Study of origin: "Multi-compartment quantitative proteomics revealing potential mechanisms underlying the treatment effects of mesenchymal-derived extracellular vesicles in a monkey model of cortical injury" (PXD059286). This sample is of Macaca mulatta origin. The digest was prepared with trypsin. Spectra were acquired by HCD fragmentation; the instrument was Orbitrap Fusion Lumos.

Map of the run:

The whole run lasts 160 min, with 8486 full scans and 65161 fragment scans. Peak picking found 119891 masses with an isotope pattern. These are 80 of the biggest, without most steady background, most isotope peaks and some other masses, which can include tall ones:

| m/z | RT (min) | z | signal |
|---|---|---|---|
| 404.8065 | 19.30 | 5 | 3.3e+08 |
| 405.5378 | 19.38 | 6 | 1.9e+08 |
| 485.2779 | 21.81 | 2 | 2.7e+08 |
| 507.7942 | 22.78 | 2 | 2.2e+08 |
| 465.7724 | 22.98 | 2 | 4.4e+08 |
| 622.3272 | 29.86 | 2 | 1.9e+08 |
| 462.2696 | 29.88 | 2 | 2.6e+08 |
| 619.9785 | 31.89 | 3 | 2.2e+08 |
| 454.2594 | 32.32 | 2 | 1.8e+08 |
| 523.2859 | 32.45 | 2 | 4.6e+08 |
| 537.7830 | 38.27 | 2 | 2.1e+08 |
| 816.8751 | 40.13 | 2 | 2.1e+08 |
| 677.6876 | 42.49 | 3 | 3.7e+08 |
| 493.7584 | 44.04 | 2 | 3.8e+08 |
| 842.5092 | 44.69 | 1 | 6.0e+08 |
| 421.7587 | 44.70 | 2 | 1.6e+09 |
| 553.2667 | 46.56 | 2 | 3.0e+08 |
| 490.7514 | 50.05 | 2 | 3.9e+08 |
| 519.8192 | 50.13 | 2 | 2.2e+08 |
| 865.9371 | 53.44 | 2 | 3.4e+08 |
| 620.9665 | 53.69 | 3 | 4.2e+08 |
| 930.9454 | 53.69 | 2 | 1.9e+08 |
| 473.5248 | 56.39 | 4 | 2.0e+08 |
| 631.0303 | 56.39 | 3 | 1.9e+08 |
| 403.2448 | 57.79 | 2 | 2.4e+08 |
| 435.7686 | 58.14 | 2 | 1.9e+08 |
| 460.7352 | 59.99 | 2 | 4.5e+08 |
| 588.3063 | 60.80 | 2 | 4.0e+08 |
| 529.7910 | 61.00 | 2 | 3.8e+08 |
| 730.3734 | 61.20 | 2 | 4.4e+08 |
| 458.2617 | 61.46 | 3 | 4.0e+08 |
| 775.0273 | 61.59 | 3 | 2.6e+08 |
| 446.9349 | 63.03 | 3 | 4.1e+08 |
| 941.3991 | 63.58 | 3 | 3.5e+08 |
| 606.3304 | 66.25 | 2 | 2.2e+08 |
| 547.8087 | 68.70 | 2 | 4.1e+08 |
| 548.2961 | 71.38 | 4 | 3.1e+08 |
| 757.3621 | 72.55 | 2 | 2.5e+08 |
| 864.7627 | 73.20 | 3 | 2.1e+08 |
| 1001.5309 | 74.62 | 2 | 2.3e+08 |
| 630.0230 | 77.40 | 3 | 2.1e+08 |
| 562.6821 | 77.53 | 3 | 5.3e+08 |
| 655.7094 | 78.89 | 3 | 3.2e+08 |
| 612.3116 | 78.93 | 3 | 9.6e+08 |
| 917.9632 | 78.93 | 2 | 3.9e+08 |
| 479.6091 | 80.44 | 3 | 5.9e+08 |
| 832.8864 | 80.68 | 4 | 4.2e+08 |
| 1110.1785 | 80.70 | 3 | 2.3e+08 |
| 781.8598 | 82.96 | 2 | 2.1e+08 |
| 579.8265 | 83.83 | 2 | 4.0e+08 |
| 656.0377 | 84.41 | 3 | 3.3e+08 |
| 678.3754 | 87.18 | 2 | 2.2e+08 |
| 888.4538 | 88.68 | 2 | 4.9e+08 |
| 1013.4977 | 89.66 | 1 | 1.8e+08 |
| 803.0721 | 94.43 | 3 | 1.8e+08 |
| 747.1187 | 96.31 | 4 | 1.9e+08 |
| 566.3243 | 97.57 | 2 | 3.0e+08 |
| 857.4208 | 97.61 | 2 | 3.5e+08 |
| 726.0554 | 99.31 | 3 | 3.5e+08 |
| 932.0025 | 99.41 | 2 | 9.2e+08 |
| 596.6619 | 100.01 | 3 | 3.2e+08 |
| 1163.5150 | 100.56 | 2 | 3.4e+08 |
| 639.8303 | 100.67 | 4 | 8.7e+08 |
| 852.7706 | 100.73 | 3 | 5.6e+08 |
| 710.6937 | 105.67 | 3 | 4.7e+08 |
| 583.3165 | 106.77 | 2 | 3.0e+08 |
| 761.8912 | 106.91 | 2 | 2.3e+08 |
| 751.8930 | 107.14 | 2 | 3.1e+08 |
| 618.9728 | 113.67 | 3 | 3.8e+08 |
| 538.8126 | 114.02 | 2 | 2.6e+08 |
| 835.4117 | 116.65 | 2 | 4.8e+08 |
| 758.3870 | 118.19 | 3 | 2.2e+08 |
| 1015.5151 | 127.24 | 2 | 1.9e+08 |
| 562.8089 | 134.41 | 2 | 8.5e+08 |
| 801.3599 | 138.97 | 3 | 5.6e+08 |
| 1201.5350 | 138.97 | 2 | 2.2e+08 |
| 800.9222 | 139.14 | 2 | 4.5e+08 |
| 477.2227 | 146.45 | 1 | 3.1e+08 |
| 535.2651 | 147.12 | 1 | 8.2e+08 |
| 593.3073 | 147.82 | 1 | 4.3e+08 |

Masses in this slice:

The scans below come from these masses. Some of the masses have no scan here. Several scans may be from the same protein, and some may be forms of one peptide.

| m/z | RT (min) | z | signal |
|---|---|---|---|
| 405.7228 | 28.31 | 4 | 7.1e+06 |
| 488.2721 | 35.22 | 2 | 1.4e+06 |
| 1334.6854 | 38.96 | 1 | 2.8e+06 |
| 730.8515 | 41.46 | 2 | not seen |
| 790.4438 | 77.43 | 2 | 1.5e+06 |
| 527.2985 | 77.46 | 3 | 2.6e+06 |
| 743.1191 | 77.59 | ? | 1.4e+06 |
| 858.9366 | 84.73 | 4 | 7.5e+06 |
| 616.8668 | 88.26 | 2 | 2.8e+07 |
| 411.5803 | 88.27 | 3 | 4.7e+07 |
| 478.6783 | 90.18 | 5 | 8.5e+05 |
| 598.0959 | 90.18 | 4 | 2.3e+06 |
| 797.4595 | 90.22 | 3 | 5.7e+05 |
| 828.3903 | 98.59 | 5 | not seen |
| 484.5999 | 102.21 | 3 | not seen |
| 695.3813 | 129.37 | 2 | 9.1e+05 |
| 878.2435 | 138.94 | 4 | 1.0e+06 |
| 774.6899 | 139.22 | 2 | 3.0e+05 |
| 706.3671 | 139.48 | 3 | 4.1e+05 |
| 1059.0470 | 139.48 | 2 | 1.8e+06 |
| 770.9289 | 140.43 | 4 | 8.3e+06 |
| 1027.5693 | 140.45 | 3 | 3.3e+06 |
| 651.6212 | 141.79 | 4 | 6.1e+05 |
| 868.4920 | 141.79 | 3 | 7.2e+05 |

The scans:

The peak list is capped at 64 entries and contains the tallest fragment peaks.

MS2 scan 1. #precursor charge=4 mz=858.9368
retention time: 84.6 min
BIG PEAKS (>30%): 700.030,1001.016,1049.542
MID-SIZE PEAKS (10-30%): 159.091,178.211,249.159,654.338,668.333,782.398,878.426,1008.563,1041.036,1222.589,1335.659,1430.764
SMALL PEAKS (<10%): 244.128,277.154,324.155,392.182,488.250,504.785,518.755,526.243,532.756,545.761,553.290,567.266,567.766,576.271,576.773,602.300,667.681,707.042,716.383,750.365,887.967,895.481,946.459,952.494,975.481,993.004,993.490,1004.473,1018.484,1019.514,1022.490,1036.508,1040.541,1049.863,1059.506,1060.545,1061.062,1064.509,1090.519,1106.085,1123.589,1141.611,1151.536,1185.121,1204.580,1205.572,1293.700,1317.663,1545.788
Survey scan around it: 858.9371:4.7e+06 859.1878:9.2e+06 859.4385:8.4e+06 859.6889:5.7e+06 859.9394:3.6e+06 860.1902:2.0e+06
Identified fragments: none made
Candidate peptides: no reliable match

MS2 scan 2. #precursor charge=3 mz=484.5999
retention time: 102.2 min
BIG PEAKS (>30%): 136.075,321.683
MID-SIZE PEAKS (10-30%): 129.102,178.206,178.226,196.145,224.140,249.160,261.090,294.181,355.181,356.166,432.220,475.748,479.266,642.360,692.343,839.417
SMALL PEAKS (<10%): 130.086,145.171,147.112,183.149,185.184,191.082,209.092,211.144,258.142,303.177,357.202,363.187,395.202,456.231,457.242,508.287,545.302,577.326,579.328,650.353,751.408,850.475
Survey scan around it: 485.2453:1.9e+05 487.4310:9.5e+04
Identified fragments: 395.20 is y3, 508.29 is y4, 579.33 is y5, 650.35 is y6, 751.41 is y7, 850.48 is y8, 258.14 is b3, 545.30 is y11-18^2, 136.08 is imm Y
Candidate peptides:
* SGLSSGLVTAALYGR [very high]

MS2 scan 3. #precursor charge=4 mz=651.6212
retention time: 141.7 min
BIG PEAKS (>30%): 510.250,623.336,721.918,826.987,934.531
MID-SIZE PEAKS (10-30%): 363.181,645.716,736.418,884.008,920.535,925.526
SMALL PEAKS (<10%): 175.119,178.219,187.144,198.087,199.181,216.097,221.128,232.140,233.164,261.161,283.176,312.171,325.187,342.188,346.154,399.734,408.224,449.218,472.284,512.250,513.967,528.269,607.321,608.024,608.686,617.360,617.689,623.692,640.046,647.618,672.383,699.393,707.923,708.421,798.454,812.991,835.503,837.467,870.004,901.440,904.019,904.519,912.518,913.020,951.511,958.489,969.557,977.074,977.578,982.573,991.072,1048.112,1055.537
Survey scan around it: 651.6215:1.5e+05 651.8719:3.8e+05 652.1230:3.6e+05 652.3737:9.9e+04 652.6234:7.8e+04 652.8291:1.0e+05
Identified fragments: 175.12 is y1, 232.14 is y2, 363.18 is y3, 510.25 is y4, 623.34 is y5, 312.17 is y5^2, 736.42 is y6, 837.47 is y7, 951.51 is y8, 342.19 is b3, 699.39 is b6, 399.73 is b7^2, 672.38 is b11^2, 721.92 is b12^2, 513.97 is b13^3, 826.99 is b14^2, 884.01 is b15^2, 934.53 is b16^2, 991.07 is b17^2, 346.15 is y3-17, 925.53 is b16-18^2, 198.09 is int NT-18, 216.10 is int NT, 233.16 is int FL-28, 261.16 is int FL, 325.19 is int PLN
Candidate peptides:
* ANRPFLVFIREVPLNTIIFMGR [very high]

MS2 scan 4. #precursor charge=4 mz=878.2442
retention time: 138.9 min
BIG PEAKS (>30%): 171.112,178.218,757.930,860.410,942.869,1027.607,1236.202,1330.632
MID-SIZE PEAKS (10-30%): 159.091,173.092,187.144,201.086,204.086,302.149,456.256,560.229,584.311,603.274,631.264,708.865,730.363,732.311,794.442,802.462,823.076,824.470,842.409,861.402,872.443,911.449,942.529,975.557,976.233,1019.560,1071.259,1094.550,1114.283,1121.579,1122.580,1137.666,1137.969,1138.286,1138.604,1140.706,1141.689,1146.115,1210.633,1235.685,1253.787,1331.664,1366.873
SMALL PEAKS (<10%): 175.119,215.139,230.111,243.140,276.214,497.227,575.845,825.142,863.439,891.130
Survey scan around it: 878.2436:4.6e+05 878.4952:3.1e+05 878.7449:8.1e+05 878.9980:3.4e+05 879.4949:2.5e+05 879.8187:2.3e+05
Identified fragments: 802.46 is y7, 1027.61 is y9, 1140.71 is y10, 1253.79 is y11, 1366.87 is y12, 1235.69 is y22^2, 942.53 is y25^3, 975.56 is y26^3, 171.11 is b2, 942.87 is y25^3+i
Candidate peptides:
* VAEGTQVLELPFKGDDITMVLILPKPEKSLTK [high]

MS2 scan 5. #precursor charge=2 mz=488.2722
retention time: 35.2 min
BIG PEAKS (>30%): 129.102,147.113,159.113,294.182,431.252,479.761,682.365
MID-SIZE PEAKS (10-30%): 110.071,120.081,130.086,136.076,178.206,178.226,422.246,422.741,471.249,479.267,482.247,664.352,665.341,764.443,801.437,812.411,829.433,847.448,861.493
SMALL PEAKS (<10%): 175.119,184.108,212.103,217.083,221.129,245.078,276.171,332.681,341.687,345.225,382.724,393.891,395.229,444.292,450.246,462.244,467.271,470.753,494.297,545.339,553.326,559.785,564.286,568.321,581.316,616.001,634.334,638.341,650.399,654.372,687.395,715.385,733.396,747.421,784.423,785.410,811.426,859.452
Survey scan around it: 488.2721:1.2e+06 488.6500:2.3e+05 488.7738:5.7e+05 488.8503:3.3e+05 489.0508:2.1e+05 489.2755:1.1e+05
Identified fragments: 147.11 is y1, 294.18 is y2, 395.23 is y3, 494.30 is y4, 650.40 is y5, 764.44 is y6, 382.72 is y6^2, 861.49 is y7, 431.25 is y7^2, 212.10 is b2, 482.25 is b4, 581.32 is b5, 682.37 is b6, 341.69 is b6^2, 829.43 is b7, 129.10 is y1-18, 130.09 is y1-17, 276.17 is y2-18, 747.42 is y6-17, 422.25 is y7-18^2, 422.74 is y7-17^2, 564.29 is b5-17, 664.35 is b6-18, 665.34 is b6-17, 332.68 is b6-18^2, 811.43 is b7-18, 812.41 is b7-17, 184.11 is a2, 654.37 is a6, 801.44 is a7, 479.27 is p-18^2, 479.76 is p-17^2, 467.27 is int PNRV, 568.32 is int PNRVT, 715.39 is int PNRVTF, 120.08 is imm F
Candidate peptides:
* NPNRVTFK [very high]

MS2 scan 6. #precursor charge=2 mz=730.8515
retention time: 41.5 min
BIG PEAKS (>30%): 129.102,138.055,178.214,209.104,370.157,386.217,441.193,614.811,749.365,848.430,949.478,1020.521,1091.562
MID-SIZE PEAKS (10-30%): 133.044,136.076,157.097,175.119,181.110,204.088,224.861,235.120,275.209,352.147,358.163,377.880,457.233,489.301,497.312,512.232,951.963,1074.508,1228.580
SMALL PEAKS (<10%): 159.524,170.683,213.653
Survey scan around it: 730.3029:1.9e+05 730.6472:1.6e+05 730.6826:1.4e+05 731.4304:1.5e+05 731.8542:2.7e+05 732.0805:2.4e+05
Identified fragments: 175.12 is y1, 386.22 is y4, 749.37 is y7, 848.43 is y8, 949.48 is y9, 1020.52 is y10, 1091.56 is y11, 614.81 is y12^2, 370.16 is b3, 441.19 is b4, 512.23 is b5, 352.15 is b3-18, 181.11 is int HA-28, 209.10 is int HA
Candidate peptides:
* TMHAATVFTDGGPR [very high]

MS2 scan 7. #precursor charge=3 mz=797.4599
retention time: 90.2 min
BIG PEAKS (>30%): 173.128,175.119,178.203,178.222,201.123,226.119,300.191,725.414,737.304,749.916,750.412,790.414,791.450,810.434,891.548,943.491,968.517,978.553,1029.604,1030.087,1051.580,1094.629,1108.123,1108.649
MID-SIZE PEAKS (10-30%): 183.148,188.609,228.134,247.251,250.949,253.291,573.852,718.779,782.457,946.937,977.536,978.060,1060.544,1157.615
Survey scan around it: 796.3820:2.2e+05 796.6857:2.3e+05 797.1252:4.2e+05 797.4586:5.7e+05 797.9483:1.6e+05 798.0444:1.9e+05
Identified fragments: 175.12 is y1, 891.55 is y7, 201.12 is b2, 749.92 is b13^2, 978.06 is b17^2, 1051.58 is b18^2, 1108.12 is b19^2, 1029.60 is y17-17^2, 173.13 is a2, 791.45 is p-17^3, 750.41 is b13^2+i
Candidate peptides:
* SLNPNRVTFKANRPFLVFIR selected as M+1 [moderate]

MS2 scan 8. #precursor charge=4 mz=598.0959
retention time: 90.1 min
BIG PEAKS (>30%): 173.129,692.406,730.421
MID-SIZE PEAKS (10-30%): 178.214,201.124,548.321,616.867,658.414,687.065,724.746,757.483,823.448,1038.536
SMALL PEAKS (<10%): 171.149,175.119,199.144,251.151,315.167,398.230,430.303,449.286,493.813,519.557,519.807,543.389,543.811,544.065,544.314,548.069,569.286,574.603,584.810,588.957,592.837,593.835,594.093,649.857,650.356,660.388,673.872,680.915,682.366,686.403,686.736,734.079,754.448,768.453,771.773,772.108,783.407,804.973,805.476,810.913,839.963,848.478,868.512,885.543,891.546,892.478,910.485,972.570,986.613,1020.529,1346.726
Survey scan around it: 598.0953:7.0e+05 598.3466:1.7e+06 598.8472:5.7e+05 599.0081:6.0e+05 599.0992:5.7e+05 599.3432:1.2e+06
Identified fragments: 175.12 is y1, 891.55 is y7, 616.87 is y10^2, 680.92 is y11^2, 754.45 is y12^2, 804.97 is y13^2, 692.41 is y17^3, 519.56 is y17^4, 730.42 is y18^3, 548.07 is y18^4, 201.12 is b2, 315.17 is b3, 682.37 is b6, 173.13 is a2, 593.84 is p-17^4, 519.81 is y17^4+i, 548.32 is y18^4+i, 805.48 is y13^2+i
Candidate peptides:
* SLNPNRVTFKANRPFLVFIR [high]
Likely co-fragmented peptide: VVLHPNYSQVDIGLIK (3+, m/z 599.01): 199.14 is b2, 430.30 is y4, 449.29 is b4, 543.39 is y5, 658.41 is y6, 660.39 is b6, 757.48 is y7, 823.45 is b7, 885.54 is y8, 910.49 is b8, 972.57 is y9, 1038.54 is b9, 1346.73 is y12

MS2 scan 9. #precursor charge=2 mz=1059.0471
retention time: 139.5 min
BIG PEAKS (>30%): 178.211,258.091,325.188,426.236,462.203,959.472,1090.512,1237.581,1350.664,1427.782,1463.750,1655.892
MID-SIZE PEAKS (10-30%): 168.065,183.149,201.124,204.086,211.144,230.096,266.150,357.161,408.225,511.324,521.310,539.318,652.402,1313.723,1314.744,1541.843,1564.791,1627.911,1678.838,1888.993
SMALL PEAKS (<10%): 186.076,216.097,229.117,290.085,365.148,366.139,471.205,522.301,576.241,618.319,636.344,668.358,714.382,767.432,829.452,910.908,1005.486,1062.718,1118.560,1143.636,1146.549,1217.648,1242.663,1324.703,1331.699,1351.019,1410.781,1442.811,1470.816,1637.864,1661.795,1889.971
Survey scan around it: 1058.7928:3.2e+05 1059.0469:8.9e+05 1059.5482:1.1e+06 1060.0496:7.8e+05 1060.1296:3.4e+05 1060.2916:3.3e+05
Identified fragments: 365.15 is y3, 462.20 is y4, 576.24 is y5, 959.47 is y9, 1090.51 is y10, 1237.58 is y11, 1350.66 is y12, 1463.75 is y13, 1564.79 is y14, 1678.84 is y15, 1888.99 is y17, 229.12 is b2, 767.43 is b7, 1470.82 is b13, 1541.84 is b14, 1655.89 is b15, 1661.80 is y15-17, 636.34 is b6-18, 1637.86 is b15-18, 201.12 is a2, 1442.81 is a13, 183.15 is int PL-28, 211.14 is int PL, 216.10 is int NT, 230.10 is int PC[Carbamidomethyl]-28, 258.09 is int PC[Carbamidomethyl], 325.19 is int PLN, 357.16 is int PC[Carbamidomethyl]V, 426.24 is int PLNT, 539.32 is int PLNTI, 652.40 is int PLNTII
Candidate peptides:
* EVPLNTIIFMGRVANPC[Carbamidomethyl]VS [very high]

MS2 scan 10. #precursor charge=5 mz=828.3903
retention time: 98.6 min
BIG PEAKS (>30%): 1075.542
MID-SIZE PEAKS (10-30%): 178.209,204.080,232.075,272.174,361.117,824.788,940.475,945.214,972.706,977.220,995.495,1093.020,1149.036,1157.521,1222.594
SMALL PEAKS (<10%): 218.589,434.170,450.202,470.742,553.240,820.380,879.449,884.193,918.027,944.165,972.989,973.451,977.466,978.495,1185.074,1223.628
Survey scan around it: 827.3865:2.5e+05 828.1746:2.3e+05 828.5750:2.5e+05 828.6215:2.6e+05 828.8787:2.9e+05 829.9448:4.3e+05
Identified fragments: none made
Candidate peptides: no peptide assigned

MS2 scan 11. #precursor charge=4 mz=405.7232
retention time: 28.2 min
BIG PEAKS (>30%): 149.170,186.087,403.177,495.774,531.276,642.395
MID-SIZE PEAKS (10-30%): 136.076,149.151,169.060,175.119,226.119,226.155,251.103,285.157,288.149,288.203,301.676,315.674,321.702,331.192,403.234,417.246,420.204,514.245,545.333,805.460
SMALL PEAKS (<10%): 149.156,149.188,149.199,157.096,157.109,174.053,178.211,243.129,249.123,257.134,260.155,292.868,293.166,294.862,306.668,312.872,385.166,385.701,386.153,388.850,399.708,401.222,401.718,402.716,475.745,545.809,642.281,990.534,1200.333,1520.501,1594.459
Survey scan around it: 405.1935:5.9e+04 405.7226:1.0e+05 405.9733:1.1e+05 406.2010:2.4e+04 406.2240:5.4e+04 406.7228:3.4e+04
Identified fragments: none made
Candidate peptides: unidentified

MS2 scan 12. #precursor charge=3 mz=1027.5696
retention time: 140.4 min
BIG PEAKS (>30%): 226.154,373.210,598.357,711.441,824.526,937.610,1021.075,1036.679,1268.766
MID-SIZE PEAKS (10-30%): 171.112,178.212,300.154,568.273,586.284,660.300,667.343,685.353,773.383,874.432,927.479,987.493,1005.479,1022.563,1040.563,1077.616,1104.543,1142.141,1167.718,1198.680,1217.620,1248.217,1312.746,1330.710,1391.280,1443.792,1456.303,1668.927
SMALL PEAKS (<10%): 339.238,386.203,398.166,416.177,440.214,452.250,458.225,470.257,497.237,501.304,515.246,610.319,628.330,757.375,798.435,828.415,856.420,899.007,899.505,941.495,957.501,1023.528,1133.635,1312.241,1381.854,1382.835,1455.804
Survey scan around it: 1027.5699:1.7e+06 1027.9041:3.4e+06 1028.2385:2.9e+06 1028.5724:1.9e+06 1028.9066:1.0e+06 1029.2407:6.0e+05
Against scan 4, the neutral mass is about 429.26 Da lighter. The peaks in common include that scan's b2. Shifted by that mass: that scan's y7 to 373.21 (y3 here), y9 to 598.36 (y5 here), y10 to 711.44 (y6 here), y11 to 824.53 (y7 here), y12 to 937.61 (y8 here).
Identified fragments: 373.21 is y3, 501.30 is y4, 598.36 is y5, 711.44 is y6, 824.53 is y7, 937.61 is y8, 1036.68 is y9, 1167.72 is y10, 1268.77 is y11, 1381.85 is y12, 1668.93 is y15, 899.01 is y16^2, 1021.08 is y18^2, 1077.62 is y19^2, 1142.14 is y20^2, 1198.68 is y21^2, 1248.22 is y22^2, 1312.24 is y23^2, 1391.28 is y25^2, 1455.80 is y26^2, 171.11 is b2, 300.15 is b3, 458.23 is b5, 586.28 is b6, 685.35 is b7, 798.44 is b8, 927.48 is b9, 1040.56 is b10, 957.50 is b18^2, 1133.64 is y20-17^2, 440.21 is b5-18, 568.27 is b6-18, 667.34 is b7-18, 1023.53 is b10-17, 226.15 is int PK, 339.24 is int LPK, 386.20 is int GTQV, 416.18 is int EGTQ, 452.25 is int PKPE, 660.30 is int PFKGDD, 899.51 is y16^2+i, 1312.75 is y23^2+i, 1456.30 is y26^2+i
Candidate peptides:
* VAEGTQVLELPFKGDDITMVLILPKPEK [very high]

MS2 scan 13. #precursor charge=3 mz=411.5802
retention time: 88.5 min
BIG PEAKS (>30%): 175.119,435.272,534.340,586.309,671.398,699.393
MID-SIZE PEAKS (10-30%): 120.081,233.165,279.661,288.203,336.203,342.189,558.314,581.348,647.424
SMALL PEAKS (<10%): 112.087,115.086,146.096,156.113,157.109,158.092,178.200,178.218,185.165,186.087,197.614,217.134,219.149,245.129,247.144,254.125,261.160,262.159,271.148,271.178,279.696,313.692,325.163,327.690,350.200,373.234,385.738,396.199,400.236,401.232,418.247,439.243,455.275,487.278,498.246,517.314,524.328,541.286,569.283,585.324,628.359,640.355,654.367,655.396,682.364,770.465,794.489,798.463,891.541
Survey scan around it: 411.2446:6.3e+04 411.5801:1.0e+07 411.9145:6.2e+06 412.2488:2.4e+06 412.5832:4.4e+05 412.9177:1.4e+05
Against scan 3, the neutral mass is about 1370.74 Da lighter. Shared peaks include scan 3's b3, b6 and y1.
Identified fragments: 175.12 is y1, 288.20 is y2, 435.27 is y3, 534.34 is y4, 647.42 is y5, 794.49 is y6, 891.54 is y7, 524.33 is y8^2, 581.35 is y9^2, 186.09 is b2, 342.19 is b3, 439.24 is b4, 586.31 is b5, 699.39 is b6, 350.20 is b6^2, 798.46 is b7, 157.11 is y1-18, 271.18 is y2-17, 418.25 is y3-17, 517.31 is y4-17, 325.16 is b3-17, 569.28 is b5-17, 682.36 is b6-17, 158.09 is a2, 558.31 is a5, 671.40 is a6, 770.47 is a7, 217.13 is int PF-28, 219.15 is int VF-28, 233.17 is int FL-28, 245.13 is int PF, 247.14 is int VF, 261.16 is int FL, 401.23 is int RPF, 112.09 is imm R-17, 120.08 is imm F
Candidate peptides:
* ANRPFLVFIR [very high]

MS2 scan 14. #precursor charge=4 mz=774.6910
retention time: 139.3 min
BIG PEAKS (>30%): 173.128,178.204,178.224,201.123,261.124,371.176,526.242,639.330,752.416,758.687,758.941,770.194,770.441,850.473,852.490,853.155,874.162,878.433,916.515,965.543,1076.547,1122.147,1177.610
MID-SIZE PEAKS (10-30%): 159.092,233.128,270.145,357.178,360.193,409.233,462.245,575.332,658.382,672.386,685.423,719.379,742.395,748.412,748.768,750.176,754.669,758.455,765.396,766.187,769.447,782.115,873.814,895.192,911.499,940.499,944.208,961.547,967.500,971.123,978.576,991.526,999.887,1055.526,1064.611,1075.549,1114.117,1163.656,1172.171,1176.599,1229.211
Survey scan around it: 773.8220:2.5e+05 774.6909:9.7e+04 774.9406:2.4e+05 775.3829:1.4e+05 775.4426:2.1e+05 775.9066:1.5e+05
Identified fragments: 526.24 is y4, 639.33 is y5, 752.42 is y6, 967.50 is y8, 911.50 is y15^2, 873.81 is y22^3, 916.52 is y23^3, 965.54 is y24^3, 201.12 is b2, 409.23 is b7^2, 672.39 is b17^3, 1064.61 is b18^2, 1172.17 is b20^2, 462.25 is y4-64, 575.33 is y5-64, 758.46 is b13-18^2, 758.94 is b13-17^2, 1163.66 is b20-17^2, 173.13 is a2, 770.19 is p-17^4, 770.44 is p-17^4+i
Candidate peptides:
* VTFKANRPFLVFIREVPLNTIIFM[Oxidation]GR selected as M+1 [high]

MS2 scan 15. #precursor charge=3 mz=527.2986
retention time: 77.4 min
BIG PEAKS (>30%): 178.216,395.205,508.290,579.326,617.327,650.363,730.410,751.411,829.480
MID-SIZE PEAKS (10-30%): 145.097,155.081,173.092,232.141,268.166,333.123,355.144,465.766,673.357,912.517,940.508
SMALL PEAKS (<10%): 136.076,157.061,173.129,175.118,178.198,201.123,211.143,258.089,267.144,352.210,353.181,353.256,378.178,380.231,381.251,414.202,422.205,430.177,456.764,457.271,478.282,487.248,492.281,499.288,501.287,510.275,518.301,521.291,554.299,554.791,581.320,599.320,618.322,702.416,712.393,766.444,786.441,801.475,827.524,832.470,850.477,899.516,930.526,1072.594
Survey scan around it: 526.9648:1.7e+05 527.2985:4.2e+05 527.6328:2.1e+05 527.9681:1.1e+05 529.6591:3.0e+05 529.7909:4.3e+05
Compared with scan 2, the neutral mass is about 128.10 Da heavier. Recurring here: that scan's y3, y4, y5, y6, y7 and y8.
Identified fragments: 175.12 is y1, 232.14 is y2, 395.21 is y3, 508.29 is y4, 579.33 is y5, 650.36 is y6, 751.41 is y7, 850.48 is y8, 617.33 is b7, 730.41 is b8, 829.48 is b9, 930.53 is b10, 465.77 is b10^2, 501.29 is b11^2, 1072.59 is b12, 378.18 is y3-17, 832.47 is y8-18, 599.32 is b7-18, 712.39 is b8-18, 912.52 is b10-18, 456.76 is b10-18^2, 492.28 is b11-18^2, 702.42 is a8, 521.29 is p-18^3, 145.10 is int TA-28, 155.08 is int TA-18, 173.09 is int TA, 173.13 is int LS-28, 201.12 is int LS, 136.08 is imm Y
Candidate peptides:
* KSGLSSGLVTAALYGR [very high]

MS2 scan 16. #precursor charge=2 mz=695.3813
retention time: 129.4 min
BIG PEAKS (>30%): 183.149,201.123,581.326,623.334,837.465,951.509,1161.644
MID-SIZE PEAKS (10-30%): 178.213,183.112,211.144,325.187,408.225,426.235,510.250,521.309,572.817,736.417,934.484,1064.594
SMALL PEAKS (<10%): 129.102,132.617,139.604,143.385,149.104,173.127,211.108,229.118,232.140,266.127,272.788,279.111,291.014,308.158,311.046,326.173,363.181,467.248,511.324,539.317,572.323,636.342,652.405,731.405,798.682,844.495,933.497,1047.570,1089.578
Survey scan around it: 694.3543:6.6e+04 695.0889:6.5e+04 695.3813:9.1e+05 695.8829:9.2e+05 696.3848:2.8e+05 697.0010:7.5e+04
Against scan 9, this peptide measures about 727.33 Da lighter. Shared peaks include scan 9's b2. Moved by the same mass: scan 9's y9 to 232.14 (y2 here), y10 to 363.18 (y3 here), y11 to 510.25 (y4 here), y12 to 623.33 (y5 here), y13 to 736.42 (y6 here).
Identified fragments: 232.14 is y2, 363.18 is y3, 510.25 is y4, 623.33 is y5, 736.42 is y6, 837.47 is y7, 951.51 is y8, 1064.59 is y9, 1161.64 is y10, 581.33 is y10^2, 229.12 is b2, 326.17 is b3, 933.50 is y8-18, 934.48 is y8-17, 467.25 is y8-18^2, 1047.57 is y9-17, 572.32 is y10-18^2, 572.82 is y10-17^2, 211.11 is b2-18, 308.16 is b3-18, 636.34 is b6-18, 201.12 is a2, 183.15 is int PL-28, 211.14 is int PL, 325.19 is int PLN, 426.24 is int PLNT, 539.32 is int PLNTI, 652.41 is int PLNTII
Candidate peptides:
* EVPLNTIIFMGR [very high]

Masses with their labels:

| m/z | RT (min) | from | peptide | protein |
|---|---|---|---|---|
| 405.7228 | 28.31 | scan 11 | unlabelled | - |
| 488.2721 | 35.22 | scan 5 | NPNRVTFK | SERPINC1 |
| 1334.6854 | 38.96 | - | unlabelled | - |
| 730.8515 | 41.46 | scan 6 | TMHAATVFTDGGPR | HEG1 |
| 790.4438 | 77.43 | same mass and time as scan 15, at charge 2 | KSGLSSGLVTAALYGR | BTD |
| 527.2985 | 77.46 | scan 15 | KSGLSSGLVTAALYGR | BTD |
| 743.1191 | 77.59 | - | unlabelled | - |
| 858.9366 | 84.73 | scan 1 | unlabelled | - |
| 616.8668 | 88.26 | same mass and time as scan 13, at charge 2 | ANRPFLVFIR | SERPINC1 |
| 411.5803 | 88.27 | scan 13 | ANRPFLVFIR | SERPINC1 |
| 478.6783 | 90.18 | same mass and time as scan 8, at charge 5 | SLNPNRVTFKANRPFLVFIR | SERPINC1 |
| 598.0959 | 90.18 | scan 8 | SLNPNRVTFKANRPFLVFIR | SERPINC1 |
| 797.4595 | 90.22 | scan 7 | SLNPNRVTFKANRPFLVFIR selected as M+1 (uncertain) | SERPINC1, if the peptide is right |
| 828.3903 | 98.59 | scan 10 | unlabelled | - |
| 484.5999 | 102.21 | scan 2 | SGLSSGLVTAALYGR | BTD |
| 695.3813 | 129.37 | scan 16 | EVPLNTIIFMGR | SERPINC1 |
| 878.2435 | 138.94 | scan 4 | VAEGTQVLELPFKGDDITMVLILPKPEKSLTK | SERPINC1 |
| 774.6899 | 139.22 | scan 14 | VTFKANRPFLVFIREVPLNTIIFM[Oxidation]GR selected as M+1 | SERPINC1 |
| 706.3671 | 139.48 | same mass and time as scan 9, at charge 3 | EVPLNTIIFMGRVANPC[Carbamidomethyl]VS | SERPINC1 |
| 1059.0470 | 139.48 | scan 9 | EVPLNTIIFMGRVANPC[Carbamidomethyl]VS | SERPINC1 |
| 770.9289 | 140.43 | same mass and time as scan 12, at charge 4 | VAEGTQVLELPFKGDDITMVLILPKPEK | SERPINC1 |
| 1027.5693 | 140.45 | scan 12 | VAEGTQVLELPFKGDDITMVLILPKPEK | SERPINC1 |
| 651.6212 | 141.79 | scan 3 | ANRPFLVFIREVPLNTIIFMGR | SERPINC1 |
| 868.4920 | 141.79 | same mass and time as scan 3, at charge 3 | ANRPFLVFIREVPLNTIIFMGR | SERPINC1 |

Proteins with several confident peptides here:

- Scans 2 and 15: 2 peptides of Biotinidase (BTD, A0A1D5Q9Y5). These scans cover residues 553-568 of its 573 residues.
- Scans 3, 4, 5, 8, 9, 12, 13, 14 and 16: 9 peptides of Antithrombin-III (SERPINC1, A0N066). These scans cover residues 295-326 and 426-464 of its 464 residues. Scan 7 may belong here too.